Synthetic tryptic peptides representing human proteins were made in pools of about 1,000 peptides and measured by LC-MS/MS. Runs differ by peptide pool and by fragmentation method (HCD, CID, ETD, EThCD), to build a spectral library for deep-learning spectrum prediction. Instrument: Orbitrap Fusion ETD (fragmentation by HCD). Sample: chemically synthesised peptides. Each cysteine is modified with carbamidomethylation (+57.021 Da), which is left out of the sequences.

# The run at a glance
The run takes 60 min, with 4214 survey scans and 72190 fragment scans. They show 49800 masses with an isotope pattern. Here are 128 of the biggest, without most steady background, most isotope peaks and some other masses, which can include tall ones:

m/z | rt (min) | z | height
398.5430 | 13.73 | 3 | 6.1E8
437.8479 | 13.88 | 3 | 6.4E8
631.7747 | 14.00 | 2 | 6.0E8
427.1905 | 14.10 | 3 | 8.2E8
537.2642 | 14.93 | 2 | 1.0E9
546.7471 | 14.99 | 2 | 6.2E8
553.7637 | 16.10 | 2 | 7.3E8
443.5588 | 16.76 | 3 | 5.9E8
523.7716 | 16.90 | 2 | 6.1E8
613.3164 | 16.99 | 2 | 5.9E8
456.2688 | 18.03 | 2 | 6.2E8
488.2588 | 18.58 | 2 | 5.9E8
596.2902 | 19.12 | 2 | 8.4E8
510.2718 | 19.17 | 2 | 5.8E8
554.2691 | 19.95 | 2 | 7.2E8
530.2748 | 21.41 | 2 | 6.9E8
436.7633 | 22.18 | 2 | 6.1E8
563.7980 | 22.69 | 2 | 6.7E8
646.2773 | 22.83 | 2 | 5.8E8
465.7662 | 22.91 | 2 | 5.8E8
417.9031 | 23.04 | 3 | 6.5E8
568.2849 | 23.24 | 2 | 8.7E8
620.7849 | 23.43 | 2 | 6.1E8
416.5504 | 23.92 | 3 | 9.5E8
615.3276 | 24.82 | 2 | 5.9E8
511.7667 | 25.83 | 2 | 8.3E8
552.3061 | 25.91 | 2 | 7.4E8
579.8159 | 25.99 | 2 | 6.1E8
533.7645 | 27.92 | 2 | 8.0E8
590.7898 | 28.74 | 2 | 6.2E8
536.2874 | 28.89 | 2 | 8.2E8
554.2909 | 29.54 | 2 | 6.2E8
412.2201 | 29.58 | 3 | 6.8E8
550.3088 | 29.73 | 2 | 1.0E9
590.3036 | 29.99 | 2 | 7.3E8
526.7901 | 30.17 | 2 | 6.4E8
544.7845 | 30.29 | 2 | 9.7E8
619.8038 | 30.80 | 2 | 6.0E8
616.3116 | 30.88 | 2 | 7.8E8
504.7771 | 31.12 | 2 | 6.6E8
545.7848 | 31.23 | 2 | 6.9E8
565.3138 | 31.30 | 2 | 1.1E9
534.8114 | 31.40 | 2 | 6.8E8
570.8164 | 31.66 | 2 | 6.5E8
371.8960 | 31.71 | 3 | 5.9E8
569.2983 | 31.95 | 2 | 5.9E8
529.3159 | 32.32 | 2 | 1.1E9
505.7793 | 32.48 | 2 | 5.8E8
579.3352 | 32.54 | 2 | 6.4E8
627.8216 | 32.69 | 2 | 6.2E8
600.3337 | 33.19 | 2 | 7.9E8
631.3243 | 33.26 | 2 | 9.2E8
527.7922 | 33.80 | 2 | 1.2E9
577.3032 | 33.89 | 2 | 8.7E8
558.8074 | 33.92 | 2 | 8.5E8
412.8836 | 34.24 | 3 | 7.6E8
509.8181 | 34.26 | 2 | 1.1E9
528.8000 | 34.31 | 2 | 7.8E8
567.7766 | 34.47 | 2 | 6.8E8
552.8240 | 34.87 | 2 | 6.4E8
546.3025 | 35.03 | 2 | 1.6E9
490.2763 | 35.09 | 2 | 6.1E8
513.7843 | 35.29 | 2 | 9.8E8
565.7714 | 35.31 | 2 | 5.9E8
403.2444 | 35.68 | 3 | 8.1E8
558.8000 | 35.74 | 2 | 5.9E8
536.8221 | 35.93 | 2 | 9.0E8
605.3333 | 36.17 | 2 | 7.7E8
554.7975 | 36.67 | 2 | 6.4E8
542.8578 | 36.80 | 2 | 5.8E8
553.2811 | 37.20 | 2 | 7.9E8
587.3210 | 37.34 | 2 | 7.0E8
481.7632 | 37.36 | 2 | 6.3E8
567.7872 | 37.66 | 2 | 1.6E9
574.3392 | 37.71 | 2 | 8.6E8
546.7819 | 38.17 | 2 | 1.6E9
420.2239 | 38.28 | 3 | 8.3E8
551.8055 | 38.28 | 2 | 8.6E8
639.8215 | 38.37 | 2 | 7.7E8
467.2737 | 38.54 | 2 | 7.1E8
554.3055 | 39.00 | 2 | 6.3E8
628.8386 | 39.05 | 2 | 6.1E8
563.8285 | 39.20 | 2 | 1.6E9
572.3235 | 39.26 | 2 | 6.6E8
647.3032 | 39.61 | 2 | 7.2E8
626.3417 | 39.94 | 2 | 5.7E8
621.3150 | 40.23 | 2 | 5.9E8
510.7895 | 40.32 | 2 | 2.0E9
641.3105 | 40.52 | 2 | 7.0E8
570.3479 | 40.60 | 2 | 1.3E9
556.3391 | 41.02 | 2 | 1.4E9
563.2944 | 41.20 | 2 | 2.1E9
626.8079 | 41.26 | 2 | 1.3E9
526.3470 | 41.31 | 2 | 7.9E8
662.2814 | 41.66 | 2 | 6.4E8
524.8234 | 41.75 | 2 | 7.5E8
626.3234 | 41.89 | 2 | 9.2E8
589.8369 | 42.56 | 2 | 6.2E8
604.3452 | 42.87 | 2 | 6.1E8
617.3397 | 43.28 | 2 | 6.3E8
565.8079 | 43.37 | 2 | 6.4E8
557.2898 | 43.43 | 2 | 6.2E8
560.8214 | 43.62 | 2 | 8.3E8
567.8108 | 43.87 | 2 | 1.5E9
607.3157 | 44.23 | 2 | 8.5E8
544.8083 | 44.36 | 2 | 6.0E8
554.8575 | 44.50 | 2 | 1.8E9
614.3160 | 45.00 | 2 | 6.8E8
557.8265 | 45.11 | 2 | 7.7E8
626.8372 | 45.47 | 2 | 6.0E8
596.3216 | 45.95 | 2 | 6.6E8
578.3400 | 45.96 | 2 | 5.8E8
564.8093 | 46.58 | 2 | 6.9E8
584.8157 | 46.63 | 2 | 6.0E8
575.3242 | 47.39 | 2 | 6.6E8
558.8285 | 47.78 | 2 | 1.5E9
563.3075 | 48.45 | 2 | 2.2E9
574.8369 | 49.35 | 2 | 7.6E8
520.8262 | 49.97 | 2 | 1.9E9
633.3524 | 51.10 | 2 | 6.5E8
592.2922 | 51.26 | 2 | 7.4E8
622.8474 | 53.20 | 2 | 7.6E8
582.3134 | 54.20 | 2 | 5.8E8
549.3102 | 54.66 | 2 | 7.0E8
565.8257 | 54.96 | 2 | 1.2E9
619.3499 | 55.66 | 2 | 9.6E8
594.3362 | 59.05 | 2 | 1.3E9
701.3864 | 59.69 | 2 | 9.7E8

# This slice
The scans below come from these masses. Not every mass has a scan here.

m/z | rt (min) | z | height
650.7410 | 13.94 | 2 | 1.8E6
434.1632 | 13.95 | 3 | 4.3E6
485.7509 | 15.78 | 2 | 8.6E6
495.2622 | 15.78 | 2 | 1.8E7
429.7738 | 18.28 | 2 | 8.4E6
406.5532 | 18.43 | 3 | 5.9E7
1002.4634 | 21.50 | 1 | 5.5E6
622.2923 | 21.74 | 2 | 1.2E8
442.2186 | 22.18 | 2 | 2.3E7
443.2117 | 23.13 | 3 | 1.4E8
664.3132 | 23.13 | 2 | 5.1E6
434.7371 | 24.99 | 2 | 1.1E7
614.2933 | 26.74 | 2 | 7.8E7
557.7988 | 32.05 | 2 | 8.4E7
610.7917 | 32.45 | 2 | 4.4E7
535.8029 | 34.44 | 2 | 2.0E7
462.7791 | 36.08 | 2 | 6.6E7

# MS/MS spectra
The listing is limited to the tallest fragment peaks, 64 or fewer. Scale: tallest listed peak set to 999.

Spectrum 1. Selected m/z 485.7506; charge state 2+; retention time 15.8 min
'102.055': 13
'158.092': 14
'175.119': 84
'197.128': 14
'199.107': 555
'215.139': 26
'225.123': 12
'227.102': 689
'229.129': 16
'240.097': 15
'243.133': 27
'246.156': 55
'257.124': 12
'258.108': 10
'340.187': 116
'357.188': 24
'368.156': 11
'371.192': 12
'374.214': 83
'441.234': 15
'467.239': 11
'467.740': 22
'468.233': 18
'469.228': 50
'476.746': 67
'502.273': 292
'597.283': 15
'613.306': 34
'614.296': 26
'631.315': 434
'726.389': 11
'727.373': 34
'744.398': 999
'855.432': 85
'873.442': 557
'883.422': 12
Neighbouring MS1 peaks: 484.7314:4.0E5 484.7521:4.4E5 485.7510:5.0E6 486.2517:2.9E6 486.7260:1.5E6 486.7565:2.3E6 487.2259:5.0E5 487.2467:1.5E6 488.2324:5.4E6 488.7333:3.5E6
Peptide candidates:
#1 PELEQQAR, 0.99
Interpreted peaks: 175.119 (y1), 246.156 (y2), 374.214 (y3), 502.273 (y4), 631.315 (y5), 744.398 (y6), 873.442 (y7), 227.102 (b2), 340.187 (b3), 469.228 (b4), 597.283 (b5), 158.092 (y1-NH3), 229.129 (y2-NH3), 357.188 (y3-NH3), 613.306 (y5-H2O), 726.389 (y6-H2O), 727.373 (y6-NH3), 855.432 (y7-H2O), 199.107 (a2), 441.234 (a4), 476.746 (prec-H2O++), 215.139 (EL-CO internal), 225.123 (EL-H2O internal), 240.097 (EQ-H2O internal), 243.133 (EL internal), 257.124 (QQ internal), 258.108 (EQ internal), 371.192 (LEQ internal), 102.055 (Imm-E)

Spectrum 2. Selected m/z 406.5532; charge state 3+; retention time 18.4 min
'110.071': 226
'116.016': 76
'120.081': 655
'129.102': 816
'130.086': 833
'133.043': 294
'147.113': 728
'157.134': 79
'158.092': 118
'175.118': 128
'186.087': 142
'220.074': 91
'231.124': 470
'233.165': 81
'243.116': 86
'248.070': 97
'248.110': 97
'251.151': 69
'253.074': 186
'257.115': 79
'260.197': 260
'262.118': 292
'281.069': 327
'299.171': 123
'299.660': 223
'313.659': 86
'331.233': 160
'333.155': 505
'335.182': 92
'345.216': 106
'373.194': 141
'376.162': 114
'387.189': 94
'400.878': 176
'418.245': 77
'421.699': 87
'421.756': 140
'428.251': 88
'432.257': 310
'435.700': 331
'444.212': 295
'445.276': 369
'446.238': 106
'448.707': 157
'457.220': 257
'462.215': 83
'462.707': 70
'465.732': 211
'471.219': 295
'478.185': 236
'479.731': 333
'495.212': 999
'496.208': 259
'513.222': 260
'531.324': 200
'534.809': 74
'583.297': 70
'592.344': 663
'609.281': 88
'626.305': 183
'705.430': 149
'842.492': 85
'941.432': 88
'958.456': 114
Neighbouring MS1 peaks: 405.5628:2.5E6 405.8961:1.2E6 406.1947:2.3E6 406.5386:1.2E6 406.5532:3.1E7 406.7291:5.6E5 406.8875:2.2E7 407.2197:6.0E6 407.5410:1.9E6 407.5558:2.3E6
Peptide candidates:
#1 CSKHIFNAIK, 0.99
Interpreted peaks: 147.113 (y1), 260.197 (y2), 331.233 (y3), 445.276 (y4), 592.344 (y5), 705.430 (y6), 842.492 (y7), 248.070 (b2), 376.162 (b3), 513.222 (b4), 257.115 (b4++), 626.305 (b5), 313.659 (b5++), 387.189 (b6++), 444.212 (b7++), 958.456 (b8), 479.731 (b8++), 129.102 (y1-H2O), 130.086 (y1-NH3), 428.251 (y4-NH3), 495.212 (b4-H2O), 248.110 (b4-H2O++), 609.281 (b5-NH3), 435.700 (b7-NH3++), 941.432 (b8-NH3), 471.219 (b8-NH3++), 133.043 (a1), 220.074 (a2), 400.878 (prec-NH3+++), 158.092 (NA-CO internal), 186.087 (NA internal), 251.151 (HI internal), 262.118 (FN internal), 299.171 (NAI internal), 333.155 (FNA internal), 446.238 (IFNA internal), 110.071 (Imm-H), 120.081 (Imm-F), 496.208 (b4-H2O 13C)

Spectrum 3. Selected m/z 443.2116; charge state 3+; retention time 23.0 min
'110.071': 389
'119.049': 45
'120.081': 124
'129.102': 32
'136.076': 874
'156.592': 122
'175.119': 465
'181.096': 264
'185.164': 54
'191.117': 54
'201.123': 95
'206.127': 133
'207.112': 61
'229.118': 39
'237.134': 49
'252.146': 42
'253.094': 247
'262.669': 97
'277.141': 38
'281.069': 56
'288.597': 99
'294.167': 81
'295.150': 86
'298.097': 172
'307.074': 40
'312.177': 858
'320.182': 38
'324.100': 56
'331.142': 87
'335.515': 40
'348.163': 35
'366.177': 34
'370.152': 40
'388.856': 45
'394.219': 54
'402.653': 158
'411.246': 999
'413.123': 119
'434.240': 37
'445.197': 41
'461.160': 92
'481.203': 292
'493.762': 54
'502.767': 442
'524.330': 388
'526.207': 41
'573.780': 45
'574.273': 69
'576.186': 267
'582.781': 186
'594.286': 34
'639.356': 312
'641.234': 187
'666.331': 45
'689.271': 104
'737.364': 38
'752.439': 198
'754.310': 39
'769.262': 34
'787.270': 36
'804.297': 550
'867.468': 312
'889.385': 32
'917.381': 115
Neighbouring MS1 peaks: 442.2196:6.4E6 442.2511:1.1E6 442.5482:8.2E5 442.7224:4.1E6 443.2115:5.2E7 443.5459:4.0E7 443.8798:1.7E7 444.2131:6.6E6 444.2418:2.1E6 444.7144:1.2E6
Peptide candidates:
#1 YCHDLDIVHR, 0.99
Interpreted peaks: 175.119 (y1), 312.177 (y2), 156.592 (y2++), 411.246 (y3), 206.127 (y3++), 524.330 (y4), 262.669 (y4++), 639.356 (y5), 320.182 (y5++), 752.439 (y6), 867.468 (y7), 434.240 (y7++), 502.767 (y8++), 335.515 (y8+++), 582.781 (y9++), 388.856 (y9+++), 324.100 (b2), 461.160 (b3), 576.186 (b4), 288.597 (b4++), 689.271 (b5), 804.297 (b6), 402.653 (b6++), 917.381 (b7), 294.167 (y2-H2O), 295.150 (y2-NH3), 394.219 (y3-NH3), 493.762 (y8-H2O++), 573.780 (y9-H2O++), 574.273 (y9-NH3++), 889.385 (a7), 201.123 (DL-CO internal), 229.118 (DL internal), 237.134 (VH internal), 253.094 (HD internal), 298.097 (CH internal), 366.177 (HDL internal), 413.123 (CHD internal), 481.203 (HDLD internal), 526.207 (CHDL internal), 110.071 (Imm-H), 136.076 (Imm-Y)

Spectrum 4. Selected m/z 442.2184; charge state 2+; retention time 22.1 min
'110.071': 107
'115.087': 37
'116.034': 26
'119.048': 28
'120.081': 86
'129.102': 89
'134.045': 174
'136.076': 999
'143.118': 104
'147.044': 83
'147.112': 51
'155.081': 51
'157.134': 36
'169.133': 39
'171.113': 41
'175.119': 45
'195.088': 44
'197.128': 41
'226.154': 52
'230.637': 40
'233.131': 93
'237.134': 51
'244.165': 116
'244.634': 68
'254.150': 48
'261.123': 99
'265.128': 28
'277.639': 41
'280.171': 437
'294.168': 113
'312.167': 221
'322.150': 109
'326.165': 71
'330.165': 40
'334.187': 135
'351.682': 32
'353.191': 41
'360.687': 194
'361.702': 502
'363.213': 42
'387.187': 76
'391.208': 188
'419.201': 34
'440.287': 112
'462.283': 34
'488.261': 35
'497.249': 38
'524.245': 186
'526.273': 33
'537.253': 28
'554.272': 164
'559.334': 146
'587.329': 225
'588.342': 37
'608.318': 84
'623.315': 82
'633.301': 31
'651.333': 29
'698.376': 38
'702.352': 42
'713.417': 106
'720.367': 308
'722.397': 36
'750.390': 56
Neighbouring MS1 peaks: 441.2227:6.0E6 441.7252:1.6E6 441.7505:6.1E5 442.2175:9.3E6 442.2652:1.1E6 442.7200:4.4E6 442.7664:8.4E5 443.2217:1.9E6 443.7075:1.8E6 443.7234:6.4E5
Peptide candidates:
#1 YPVHGPVD, 0.99
Interpreted peaks: 134.045 (y1), 330.165 (y3), 387.187 (y4), 524.245 (y5), 623.315 (y6), 720.367 (y7), 360.687 (y7++), 261.123 (b2), 497.249 (b4), 554.272 (b5), 277.639 (b5++), 326.165 (b6++), 750.390 (b7), 116.034 (y1-H2O), 702.352 (y7-H2O), 351.682 (y7-H2O++), 233.131 (a2), 526.273 (a5), 722.397 (a7), 155.081 (GP internal), 169.133 (PV-CO internal), 195.088 (HG internal), 197.128 (PV internal), 237.134 (VH internal), 254.150 (GPV internal), 334.187 (PVH internal), 391.208 (PVHG internal), 488.261 (PVHGP internal), 587.329 (PVHGPV internal), 110.071 (Imm-H), 136.076 (Imm-Y), 588.342 (PVHGPV internal 13C)

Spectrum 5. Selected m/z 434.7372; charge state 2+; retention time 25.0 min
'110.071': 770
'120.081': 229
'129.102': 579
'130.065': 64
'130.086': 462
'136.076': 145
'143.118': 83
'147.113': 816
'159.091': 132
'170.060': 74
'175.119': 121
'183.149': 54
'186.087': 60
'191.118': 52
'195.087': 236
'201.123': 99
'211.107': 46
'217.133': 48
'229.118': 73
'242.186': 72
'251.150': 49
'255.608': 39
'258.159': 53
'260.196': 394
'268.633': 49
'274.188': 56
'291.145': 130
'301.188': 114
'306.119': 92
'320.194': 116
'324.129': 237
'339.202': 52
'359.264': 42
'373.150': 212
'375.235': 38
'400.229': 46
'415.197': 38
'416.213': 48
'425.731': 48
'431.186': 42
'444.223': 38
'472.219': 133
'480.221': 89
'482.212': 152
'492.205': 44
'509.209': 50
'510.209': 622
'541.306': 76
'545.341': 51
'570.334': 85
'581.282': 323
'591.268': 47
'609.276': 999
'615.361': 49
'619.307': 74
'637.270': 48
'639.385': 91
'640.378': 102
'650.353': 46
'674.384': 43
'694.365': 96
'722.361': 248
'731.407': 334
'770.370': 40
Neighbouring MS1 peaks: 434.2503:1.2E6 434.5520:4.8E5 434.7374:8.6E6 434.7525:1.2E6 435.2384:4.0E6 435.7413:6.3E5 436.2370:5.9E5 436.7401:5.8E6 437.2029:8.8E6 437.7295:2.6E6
Peptide candidates:
#1 HGEWVLK, 0.99
Interpreted peaks: 147.113 (y1), 260.196 (y2), 359.264 (y3), 545.341 (y4), 674.384 (y5), 731.407 (y6), 195.087 (b2), 324.129 (b3), 510.209 (b4), 255.608 (b4++), 609.276 (b5), 722.361 (b6), 129.102 (y1-H2O), 130.086 (y1-NH3), 242.186 (y2-H2O), 306.119 (b3-H2O), 591.268 (b5-H2O), 482.212 (a4), 581.282 (a5), 694.365 (a6), 425.731 (prec-H2O++), 373.150 (GEW internal), 415.197 (EWV internal), 472.219 (GEWV internal), 110.071 (Imm-H), 159.091 (Imm-W)

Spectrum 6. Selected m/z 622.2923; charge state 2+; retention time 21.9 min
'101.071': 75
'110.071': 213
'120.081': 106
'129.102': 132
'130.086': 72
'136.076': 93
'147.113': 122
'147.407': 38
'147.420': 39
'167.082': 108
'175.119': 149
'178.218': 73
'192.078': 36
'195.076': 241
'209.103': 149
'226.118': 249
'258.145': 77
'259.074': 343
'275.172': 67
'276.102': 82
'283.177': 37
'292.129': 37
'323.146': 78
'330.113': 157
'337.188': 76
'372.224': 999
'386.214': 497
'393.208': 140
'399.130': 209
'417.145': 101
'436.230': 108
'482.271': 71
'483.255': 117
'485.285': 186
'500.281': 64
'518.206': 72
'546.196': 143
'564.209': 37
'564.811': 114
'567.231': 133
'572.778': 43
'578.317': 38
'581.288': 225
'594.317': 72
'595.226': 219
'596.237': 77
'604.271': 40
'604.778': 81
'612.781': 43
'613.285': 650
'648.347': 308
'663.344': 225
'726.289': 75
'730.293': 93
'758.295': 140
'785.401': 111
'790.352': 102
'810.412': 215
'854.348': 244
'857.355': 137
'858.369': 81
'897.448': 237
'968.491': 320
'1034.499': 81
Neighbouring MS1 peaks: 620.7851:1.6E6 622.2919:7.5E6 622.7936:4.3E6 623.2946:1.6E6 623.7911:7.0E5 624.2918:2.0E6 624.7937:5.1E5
Peptide candidates:
#1 QM[Oxidation]ASFYQPQK, 0.99
Interpreted peaks: 147.113 (y1), 275.172 (y2), 372.224 (y3), 500.281 (y4), 663.344 (y5), 810.412 (y6), 897.448 (y7), 968.491 (y8), 276.102 (b2), 129.102 (y1-H2O), 130.086 (y1-NH3), 258.145 (y2-NH3), 482.271 (y4-H2O), 483.255 (y4-NH3), 259.074 (b2-NH3), 330.113 (b3-NH3), 417.145 (b4-NH3), 564.209 (b5-NH3), 726.289 (b6-H2O), 854.348 (b7-H2O), 101.071 (a1), 613.285 (prec-H2O++), 226.118 (QP internal), 292.129 (YQ internal), 120.081 (Imm-F), 136.076 (Imm-Y)

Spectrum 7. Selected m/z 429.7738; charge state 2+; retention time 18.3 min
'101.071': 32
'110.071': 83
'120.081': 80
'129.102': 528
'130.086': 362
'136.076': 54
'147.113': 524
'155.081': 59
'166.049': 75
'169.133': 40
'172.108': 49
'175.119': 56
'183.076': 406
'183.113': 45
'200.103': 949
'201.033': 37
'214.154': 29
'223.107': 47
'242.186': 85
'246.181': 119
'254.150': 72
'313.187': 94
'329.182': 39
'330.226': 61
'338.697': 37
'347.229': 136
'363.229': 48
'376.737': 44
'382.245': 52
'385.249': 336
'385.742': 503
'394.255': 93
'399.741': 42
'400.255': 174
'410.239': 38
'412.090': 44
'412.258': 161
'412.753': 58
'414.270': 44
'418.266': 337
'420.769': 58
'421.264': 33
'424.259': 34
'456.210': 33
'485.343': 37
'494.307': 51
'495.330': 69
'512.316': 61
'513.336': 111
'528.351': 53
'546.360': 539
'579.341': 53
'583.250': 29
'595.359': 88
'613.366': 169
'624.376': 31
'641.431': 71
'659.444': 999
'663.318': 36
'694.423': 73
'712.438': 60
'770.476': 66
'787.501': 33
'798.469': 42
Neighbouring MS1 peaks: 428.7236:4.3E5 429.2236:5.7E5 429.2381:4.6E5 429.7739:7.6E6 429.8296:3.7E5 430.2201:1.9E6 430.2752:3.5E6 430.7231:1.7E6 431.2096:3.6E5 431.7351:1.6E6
Peptide candidates:
#1 AQIKATVK, 0.99
Interpreted peaks: 147.113 (y1), 246.181 (y2), 347.229 (y3), 418.266 (y4), 546.360 (y5), 659.444 (y6), 330.226 (y6++), 787.501 (y7), 394.255 (y7++), 200.103 (b2), 313.187 (b3), 512.316 (b5), 613.366 (b6), 712.438 (b7), 129.102 (y1-H2O), 130.086 (y1-NH3), 400.255 (y4-H2O), 528.351 (y5-H2O), 641.431 (y6-H2O), 770.476 (y7-NH3), 385.249 (y7-H2O++), 385.742 (y7-NH3++), 183.076 (b2-NH3), 424.259 (b4-NH3), 494.307 (b5-H2O), 595.359 (b6-H2O), 694.423 (b7-H2O), 172.108 (a2), 420.769 (prec-H2O++), 421.264 (prec-NH3++), 242.186 (IK internal), 414.270 (IKAT internal), 101.071 (Imm-Q)

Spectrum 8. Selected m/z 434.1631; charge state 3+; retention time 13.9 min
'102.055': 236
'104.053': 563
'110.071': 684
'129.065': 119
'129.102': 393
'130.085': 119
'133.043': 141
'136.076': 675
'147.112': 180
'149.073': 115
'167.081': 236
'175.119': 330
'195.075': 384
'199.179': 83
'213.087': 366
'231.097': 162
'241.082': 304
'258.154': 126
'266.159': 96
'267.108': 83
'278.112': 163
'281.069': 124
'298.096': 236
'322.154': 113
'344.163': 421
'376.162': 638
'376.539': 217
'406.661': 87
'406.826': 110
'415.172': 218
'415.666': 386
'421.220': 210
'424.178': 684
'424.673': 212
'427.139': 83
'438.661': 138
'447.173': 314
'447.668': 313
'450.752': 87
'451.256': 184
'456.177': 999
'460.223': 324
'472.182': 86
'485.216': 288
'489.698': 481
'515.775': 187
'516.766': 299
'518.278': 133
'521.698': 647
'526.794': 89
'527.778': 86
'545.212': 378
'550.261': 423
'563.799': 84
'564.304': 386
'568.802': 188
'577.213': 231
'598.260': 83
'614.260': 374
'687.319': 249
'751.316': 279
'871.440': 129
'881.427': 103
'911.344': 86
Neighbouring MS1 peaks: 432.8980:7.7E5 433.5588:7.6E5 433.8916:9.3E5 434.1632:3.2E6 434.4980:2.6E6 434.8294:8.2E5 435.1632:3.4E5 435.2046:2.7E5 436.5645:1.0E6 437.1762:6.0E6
Peptide candidates:
#1 EMECHEYM[Oxidation]R, 0.98
Interpreted peaks: 175.119 (y1), 322.154 (y2), 485.216 (y3), 614.260 (y4), 751.316 (y5), 376.162 (y5++), 911.344 (y6), 456.177 (y6++), 258.154 (y2-CH4SO), 421.220 (y3-CH4SO), 550.261 (y4-CH4SO), 687.319 (y5-CH4SO), 344.163 (y5-CH4SO++), 424.178 (y6-CH4SO++), 447.173 (y6-H2O++), 447.668 (y6-NH3++), 577.213 (y8-H2O++), 102.055 (a1), 427.139 (ECH internal), 104.053 (Imm-M), 110.071 (Imm-H), 133.043 (Imm-C(cam)), 136.076 (Imm-Y), 424.673 (y6-CH4SO++ 13C)

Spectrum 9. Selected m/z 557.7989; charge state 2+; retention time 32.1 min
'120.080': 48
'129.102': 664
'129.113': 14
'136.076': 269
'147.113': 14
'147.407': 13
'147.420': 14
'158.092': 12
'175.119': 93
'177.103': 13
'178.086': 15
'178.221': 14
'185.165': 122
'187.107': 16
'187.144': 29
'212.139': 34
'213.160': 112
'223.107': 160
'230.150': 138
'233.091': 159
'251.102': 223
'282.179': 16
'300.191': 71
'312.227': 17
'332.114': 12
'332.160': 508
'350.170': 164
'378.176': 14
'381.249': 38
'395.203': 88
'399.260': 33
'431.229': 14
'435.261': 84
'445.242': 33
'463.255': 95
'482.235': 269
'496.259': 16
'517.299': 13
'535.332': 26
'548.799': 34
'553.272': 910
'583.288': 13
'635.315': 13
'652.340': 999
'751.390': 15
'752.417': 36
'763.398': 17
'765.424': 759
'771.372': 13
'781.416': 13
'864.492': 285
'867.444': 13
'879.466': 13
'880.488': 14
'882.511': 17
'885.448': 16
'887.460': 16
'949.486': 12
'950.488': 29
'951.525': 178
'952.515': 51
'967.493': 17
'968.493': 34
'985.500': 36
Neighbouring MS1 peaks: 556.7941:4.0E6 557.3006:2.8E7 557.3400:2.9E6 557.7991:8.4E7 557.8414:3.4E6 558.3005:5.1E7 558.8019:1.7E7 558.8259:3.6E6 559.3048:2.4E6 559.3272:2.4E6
Peptide candidates:
#1 YSVLVASGYR, 0.99
Interpreted peaks: 175.119 (y1), 395.203 (y3), 482.235 (y4), 553.272 (y5), 652.340 (y6), 765.424 (y7), 864.492 (y8), 951.525 (y9), 251.102 (b2), 350.170 (b3), 463.255 (b4), 158.092 (y1-NH3), 378.176 (y3-NH3), 635.315 (y6-NH3), 233.091 (b2-H2O), 332.160 (b3-H2O), 445.242 (b4-H2O), 223.107 (a2), 435.261 (a4), 185.165 (VL-CO internal), 187.107 (SV internal), 213.160 (VL internal), 282.179 (SVL-H2O internal), 300.191 (SVL internal), 312.227 (VLV internal), 399.260 (SVLV internal), 129.113 (Imm-R), 136.076 (Imm-Y), 952.515 (y9 13C)

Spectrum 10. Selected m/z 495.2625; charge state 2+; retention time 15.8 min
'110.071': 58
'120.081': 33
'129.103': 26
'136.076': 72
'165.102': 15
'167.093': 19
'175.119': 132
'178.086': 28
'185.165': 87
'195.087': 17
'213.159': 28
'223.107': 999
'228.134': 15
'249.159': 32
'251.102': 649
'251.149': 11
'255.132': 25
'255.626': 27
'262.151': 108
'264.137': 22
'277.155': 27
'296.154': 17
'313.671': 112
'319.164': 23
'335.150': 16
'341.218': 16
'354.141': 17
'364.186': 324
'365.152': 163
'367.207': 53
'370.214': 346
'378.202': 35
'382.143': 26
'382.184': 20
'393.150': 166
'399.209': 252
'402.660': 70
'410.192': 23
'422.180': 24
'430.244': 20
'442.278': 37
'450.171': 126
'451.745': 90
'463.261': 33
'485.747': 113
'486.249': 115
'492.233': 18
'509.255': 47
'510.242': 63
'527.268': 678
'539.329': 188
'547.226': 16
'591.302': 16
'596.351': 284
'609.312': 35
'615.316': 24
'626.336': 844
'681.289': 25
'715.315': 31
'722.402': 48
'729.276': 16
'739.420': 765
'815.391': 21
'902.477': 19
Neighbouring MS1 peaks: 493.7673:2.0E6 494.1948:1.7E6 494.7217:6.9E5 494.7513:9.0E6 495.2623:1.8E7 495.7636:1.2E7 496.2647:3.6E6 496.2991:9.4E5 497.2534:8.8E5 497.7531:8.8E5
Peptide candidates:
#1 SYLVQHSR, 0.99
Interpreted peaks: 175.119 (y1), 262.151 (y2), 399.209 (y3), 527.268 (y4), 264.137 (y4++), 626.336 (y5), 313.671 (y5++), 739.420 (y6), 370.214 (y6++), 902.477 (y7), 451.745 (y7++), 251.102 (b2), 364.186 (b3), 382.184 (y3-NH3), 509.255 (y4-H2O), 510.242 (y4-NH3), 255.132 (y4-H2O++), 255.626 (y4-NH3++), 609.312 (y5-NH3), 223.107 (a2), 185.165 (LV-CO internal), 213.159 (LV internal), 228.134 (VQ internal), 249.159 (YL-CO internal), 277.155 (YL internal), 341.218 (LVQ internal), 110.071 (Imm-H), 136.076 (Imm-Y)

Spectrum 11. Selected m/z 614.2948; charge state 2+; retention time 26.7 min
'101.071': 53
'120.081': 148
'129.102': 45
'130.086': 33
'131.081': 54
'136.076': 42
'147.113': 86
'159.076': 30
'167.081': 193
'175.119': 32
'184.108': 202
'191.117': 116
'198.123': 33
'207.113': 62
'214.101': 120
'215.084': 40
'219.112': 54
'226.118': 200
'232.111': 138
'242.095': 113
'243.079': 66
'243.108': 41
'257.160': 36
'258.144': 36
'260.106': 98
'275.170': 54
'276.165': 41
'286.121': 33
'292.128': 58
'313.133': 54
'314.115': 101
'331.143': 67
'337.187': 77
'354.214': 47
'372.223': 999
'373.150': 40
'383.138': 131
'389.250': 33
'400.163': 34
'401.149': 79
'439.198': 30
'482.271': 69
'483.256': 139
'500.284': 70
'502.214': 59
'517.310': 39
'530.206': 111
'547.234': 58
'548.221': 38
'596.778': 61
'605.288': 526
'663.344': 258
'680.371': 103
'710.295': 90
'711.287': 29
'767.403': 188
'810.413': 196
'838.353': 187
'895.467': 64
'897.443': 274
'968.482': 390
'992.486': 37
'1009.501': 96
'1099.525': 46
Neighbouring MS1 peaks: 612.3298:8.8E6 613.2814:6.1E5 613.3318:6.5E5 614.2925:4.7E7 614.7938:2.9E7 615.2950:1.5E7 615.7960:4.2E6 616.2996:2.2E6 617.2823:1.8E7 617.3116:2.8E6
Against scan 6, the neutral mass is about 15.99 Da lighter. Shared peaks include scan 6's y1, y2, y3, y4, y5, y6, y7 and y8. Moved by the same mass: scan 6's b2 to 260.106.
Peptide candidates:
#1 QMASFYQPQK, 0.99
Interpreted peaks: 147.113 (y1), 275.170 (y2), 372.223 (y3), 500.284 (y4), 663.344 (y5), 810.413 (y6), 897.443 (y7), 968.482 (y8), 1099.525 (y9), 260.106 (b2), 331.143 (b3), 129.102 (y1-H2O), 130.086 (y1-NH3), 257.160 (y2-H2O), 258.144 (y2-NH3), 354.214 (y3-H2O), 482.271 (y4-H2O), 483.256 (y4-NH3), 242.095 (b2-H2O), 243.079 (b2-NH3), 313.133 (b3-H2O), 314.115 (b3-NH3), 400.163 (b4-H2O), 401.149 (b4-NH3), 547.234 (b5-H2O), 548.221 (b5-NH3), 710.295 (b6-H2O), 838.353 (b7-H2O), 101.071 (a1), 232.111 (a2), 605.288 (prec-H2O++), 131.081 (AS-CO internal), 159.076 (AS internal), 198.123 (QP-CO internal), 226.118 (QP internal), 292.128 (YQ internal), 439.198 (FYQ internal), 120.081 (Imm-F), 136.076 (Imm-Y), 711.287 (b6-H2O 13C)
Probable second peptide in the scan: AFNQSYQLTR [z=2] - 175.119 (y1), 219.112 (b2), 276.165 (y2), 389.250 (y3), 517.310 (y4), 680.371 (y5), 767.403 (y6), 895.467 (y7), 1009.501 (y8)

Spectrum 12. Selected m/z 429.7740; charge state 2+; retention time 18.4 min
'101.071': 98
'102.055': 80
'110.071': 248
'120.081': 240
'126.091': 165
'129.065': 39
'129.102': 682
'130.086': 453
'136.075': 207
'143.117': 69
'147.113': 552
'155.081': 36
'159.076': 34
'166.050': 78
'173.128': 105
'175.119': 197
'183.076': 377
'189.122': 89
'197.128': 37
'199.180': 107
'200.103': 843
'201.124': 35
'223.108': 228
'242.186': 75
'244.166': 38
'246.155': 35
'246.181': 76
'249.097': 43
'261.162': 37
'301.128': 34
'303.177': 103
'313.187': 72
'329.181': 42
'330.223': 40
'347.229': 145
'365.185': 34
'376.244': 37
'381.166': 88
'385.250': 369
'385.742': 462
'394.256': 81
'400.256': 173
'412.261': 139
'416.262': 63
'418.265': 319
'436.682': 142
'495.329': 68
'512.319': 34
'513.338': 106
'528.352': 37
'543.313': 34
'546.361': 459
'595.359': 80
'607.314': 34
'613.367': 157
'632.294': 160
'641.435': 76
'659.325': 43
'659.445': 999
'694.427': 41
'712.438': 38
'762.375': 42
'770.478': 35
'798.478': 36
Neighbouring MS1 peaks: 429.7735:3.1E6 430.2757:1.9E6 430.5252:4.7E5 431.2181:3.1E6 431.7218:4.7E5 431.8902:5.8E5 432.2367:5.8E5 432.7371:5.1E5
The same precursor as scan 7 and at about the same time. Shared peaks include scan 7's y1, y2, y3, y4, y5, y6, y6++ and y7++.
Peptide candidates:
#1 AQIKATVK, 0.99
Interpreted peaks: 147.113 (y1), 246.181 (y2), 347.229 (y3), 418.265 (y4), 546.361 (y5), 659.445 (y6), 330.223 (y6++), 394.256 (y7++), 200.103 (b2), 313.187 (b3), 512.319 (b5), 613.367 (b6), 712.438 (b7), 129.102 (y1-H2O), 130.086 (y1-NH3), 400.256 (y4-H2O), 201.124 (y4-NH3++), 528.352 (y5-H2O), 641.435 (y6-H2O), 770.478 (y7-NH3), 385.250 (y7-H2O++), 385.742 (y7-NH3++), 183.076 (b2-NH3), 595.359 (b6-H2O), 694.427 (b7-H2O), 242.186 (IK internal), 101.071 (Imm-Q)

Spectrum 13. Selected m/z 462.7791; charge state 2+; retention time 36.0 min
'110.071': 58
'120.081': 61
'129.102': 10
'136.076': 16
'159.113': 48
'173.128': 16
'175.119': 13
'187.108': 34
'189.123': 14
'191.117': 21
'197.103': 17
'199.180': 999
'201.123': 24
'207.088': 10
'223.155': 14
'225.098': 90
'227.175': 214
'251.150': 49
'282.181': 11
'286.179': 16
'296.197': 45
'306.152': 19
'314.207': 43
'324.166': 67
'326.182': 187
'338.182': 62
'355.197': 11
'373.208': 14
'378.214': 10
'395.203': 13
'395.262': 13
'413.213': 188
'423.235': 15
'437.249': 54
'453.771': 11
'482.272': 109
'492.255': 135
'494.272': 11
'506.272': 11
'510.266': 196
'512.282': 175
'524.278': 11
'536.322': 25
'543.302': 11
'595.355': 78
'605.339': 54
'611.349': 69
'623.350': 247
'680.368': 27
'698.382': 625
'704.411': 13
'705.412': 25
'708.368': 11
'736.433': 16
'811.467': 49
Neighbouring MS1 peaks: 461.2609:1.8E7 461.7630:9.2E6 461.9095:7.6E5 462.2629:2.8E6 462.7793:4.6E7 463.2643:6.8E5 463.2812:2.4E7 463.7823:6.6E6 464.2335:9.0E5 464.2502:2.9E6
Peptide candidates:
#1 LISVVSHLG, 0.70
#2 LISVVSHIG, 0.30
The I/L forms fit the peaks equally well.
Interpreted peaks under the best match: 189.123 (y2), 326.182 (y3), 413.213 (y4), 512.282 (y5), 611.349 (y6), 698.382 (y7), 811.467 (y8), 227.175 (b2), 314.207 (b3), 736.433 (b7), 395.203 (y4-H2O), 494.272 (y5-H2O), 680.368 (y7-H2O), 296.197 (b3-H2O), 395.262 (b4-H2O), 199.180 (a2), 453.771 (prec-H2O++), 159.113 (SV-CO internal), 173.128 (IS-CO internal), 187.108 (SV internal), 197.103 (SH-CO internal), 201.123 (IS internal), 207.088 (SH-H2O internal), 223.155 (HL-CO internal), 225.098 (SH internal), 251.150 (HL internal), 286.179 (SVV internal), 306.152 (VSH-H2O internal), 324.166 (VSH internal), 338.182 (SHL internal), 373.208 (SVVS internal), 423.235 (VVSH internal), 437.249 (VSHL internal), 110.071 (Imm-H)

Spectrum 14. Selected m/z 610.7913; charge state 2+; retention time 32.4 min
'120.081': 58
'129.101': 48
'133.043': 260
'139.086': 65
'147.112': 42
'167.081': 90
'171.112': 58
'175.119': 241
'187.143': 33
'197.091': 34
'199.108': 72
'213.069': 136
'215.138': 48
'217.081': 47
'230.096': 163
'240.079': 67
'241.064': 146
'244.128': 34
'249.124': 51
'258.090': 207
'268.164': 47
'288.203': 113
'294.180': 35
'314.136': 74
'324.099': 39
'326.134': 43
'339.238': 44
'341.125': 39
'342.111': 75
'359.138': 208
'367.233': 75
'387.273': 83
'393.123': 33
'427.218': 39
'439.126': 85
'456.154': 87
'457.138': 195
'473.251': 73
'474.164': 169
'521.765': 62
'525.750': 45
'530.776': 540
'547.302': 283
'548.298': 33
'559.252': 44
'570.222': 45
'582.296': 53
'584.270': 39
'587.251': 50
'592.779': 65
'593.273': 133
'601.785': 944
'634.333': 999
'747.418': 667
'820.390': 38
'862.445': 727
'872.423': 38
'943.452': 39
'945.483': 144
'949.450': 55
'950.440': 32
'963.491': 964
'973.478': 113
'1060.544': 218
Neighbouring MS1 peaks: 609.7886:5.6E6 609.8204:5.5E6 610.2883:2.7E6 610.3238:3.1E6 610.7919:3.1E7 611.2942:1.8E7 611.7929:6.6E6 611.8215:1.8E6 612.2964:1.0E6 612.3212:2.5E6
Peptide candidates:
#1 CPTDLSCVIR, 0.99
Interpreted peaks: 175.119 (y1), 288.203 (y2), 387.273 (y3), 547.302 (y4), 634.333 (y5), 747.418 (y6), 862.445 (y7), 963.491 (y8), 1060.544 (y9), 530.776 (y9++), 258.090 (b2), 359.138 (b3), 474.164 (b4), 587.251 (b5), 945.483 (y8-H2O), 240.079 (b2-H2O), 341.125 (b3-H2O), 456.154 (b4-H2O), 133.043 (a1), 230.096 (a2), 559.252 (a5), 601.785 (prec-H2O++), 171.112 (PT-CO internal), 199.108 (PT internal), 217.081 (TD internal), 314.136 (PTD internal), 427.218 (PTDL internal), 548.298 (y4 13C)

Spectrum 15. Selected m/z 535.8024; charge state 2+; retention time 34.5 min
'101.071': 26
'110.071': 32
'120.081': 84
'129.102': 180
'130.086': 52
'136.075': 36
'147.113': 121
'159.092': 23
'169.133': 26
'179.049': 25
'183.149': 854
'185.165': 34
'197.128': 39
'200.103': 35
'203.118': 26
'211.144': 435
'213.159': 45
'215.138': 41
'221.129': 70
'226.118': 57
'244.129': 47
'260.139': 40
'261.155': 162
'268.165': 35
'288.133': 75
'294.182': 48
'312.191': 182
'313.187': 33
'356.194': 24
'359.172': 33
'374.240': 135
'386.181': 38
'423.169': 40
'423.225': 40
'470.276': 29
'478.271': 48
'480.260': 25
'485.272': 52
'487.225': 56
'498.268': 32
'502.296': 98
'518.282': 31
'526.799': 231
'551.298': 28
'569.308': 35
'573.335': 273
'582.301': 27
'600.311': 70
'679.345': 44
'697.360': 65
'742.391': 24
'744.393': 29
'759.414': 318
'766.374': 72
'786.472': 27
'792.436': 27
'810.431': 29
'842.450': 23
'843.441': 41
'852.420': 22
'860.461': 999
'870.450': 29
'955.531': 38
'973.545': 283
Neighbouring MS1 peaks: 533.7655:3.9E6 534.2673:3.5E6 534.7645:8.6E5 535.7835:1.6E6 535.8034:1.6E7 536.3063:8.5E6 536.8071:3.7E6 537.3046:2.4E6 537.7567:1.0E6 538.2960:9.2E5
Peptide candidates:
#1 PLTWAQLNK, 0.99
Interpreted peaks: 147.113 (y1), 261.155 (y2), 374.240 (y3), 502.296 (y4), 573.335 (y5), 759.414 (y6), 860.461 (y7), 973.545 (y8), 211.144 (b2), 312.191 (b3), 498.268 (b4), 569.308 (b5), 697.360 (b6), 129.102 (y1-H2O), 130.086 (y1-NH3), 244.129 (y2-NH3), 485.272 (y4-NH3), 742.391 (y6-NH3), 842.450 (y7-H2O), 843.441 (y7-NH3), 955.531 (y8-H2O), 478.271 (y8-H2O++), 294.182 (b3-H2O), 480.260 (b4-H2O), 551.298 (b5-H2O), 792.436 (b7-H2O), 183.149 (a2), 470.276 (a4), 526.799 (prec-H2O++), 197.128 (LT-H2O internal), 200.103 (AQ internal), 215.138 (LT internal), 260.139 (TW-CO internal), 288.133 (TW internal), 313.187 (AQL internal), 356.194 (QLN internal), 359.172 (TWA internal), 386.181 (WAQ internal), 487.225 (TWAQ internal), 101.071 (Imm-Q), 159.092 (Imm-W)

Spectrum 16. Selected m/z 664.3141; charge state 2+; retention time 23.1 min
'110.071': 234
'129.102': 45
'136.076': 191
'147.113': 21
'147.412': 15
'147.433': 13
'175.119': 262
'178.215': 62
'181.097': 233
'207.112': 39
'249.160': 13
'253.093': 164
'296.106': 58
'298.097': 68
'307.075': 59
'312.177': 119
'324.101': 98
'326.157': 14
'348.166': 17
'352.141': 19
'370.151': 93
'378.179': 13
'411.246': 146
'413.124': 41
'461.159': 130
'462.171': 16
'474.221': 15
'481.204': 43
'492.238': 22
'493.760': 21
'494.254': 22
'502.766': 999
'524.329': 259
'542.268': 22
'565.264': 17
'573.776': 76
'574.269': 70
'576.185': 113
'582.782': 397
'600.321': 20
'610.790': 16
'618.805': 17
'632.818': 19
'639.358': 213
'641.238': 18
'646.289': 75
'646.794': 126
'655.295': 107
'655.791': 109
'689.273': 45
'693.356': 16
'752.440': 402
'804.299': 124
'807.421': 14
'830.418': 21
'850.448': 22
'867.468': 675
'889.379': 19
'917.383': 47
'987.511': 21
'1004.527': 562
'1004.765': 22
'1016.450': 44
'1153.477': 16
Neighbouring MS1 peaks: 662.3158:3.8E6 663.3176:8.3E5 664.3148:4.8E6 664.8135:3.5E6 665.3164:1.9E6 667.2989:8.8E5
The same neutral mass as scan 3, at another charge and at about the same time. Shared peaks include scan 3's y2, y3, y4, y5, y6, y7, y8++ and y9++.
Peptide candidates:
#1 YCHDLDIVHR, 0.99
Interpreted peaks: 175.119 (y1), 312.177 (y2), 411.246 (y3), 524.329 (y4), 639.358 (y5), 752.440 (y6), 867.468 (y7), 1004.527 (y8), 502.766 (y8++), 582.782 (y9++), 324.101 (b2), 461.159 (b3), 576.185 (b4), 689.273 (b5), 804.299 (b6), 917.383 (b7), 1016.450 (b8), 850.448 (y7-NH3), 493.760 (y8-H2O++), 494.254 (y8-NH3++), 573.776 (y9-H2O++), 574.269 (y9-NH3++), 296.106 (a2), 889.379 (a7), 253.093 (HD internal), 298.097 (CH internal), 413.124 (CHD internal), 481.204 (HDLD internal), 110.071 (Imm-H), 136.076 (Imm-Y)

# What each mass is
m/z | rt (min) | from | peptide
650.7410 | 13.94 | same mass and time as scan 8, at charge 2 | EMECHEYM[Oxidation]R
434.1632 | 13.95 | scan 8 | EMECHEYM[Oxidation]R
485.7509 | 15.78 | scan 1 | PELEQQAR
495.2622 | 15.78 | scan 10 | SYLVQHSR
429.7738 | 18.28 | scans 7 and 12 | AQIKATVK
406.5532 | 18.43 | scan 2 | CSKHIFNAIK
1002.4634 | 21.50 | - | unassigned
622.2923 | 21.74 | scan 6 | QM[Oxidation]ASFYQPQK
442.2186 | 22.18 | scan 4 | YPVHGPVD
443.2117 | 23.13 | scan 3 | YCHDLDIVHR
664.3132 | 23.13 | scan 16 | YCHDLDIVHR
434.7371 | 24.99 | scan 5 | HGEWVLK
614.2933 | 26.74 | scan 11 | QMASFYQPQK
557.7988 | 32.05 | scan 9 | YSVLVASGYR
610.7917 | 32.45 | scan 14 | CPTDLSCVIR
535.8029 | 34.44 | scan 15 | PLTWAQLNK
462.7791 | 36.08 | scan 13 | LISVVSHLG (I or L uncertain)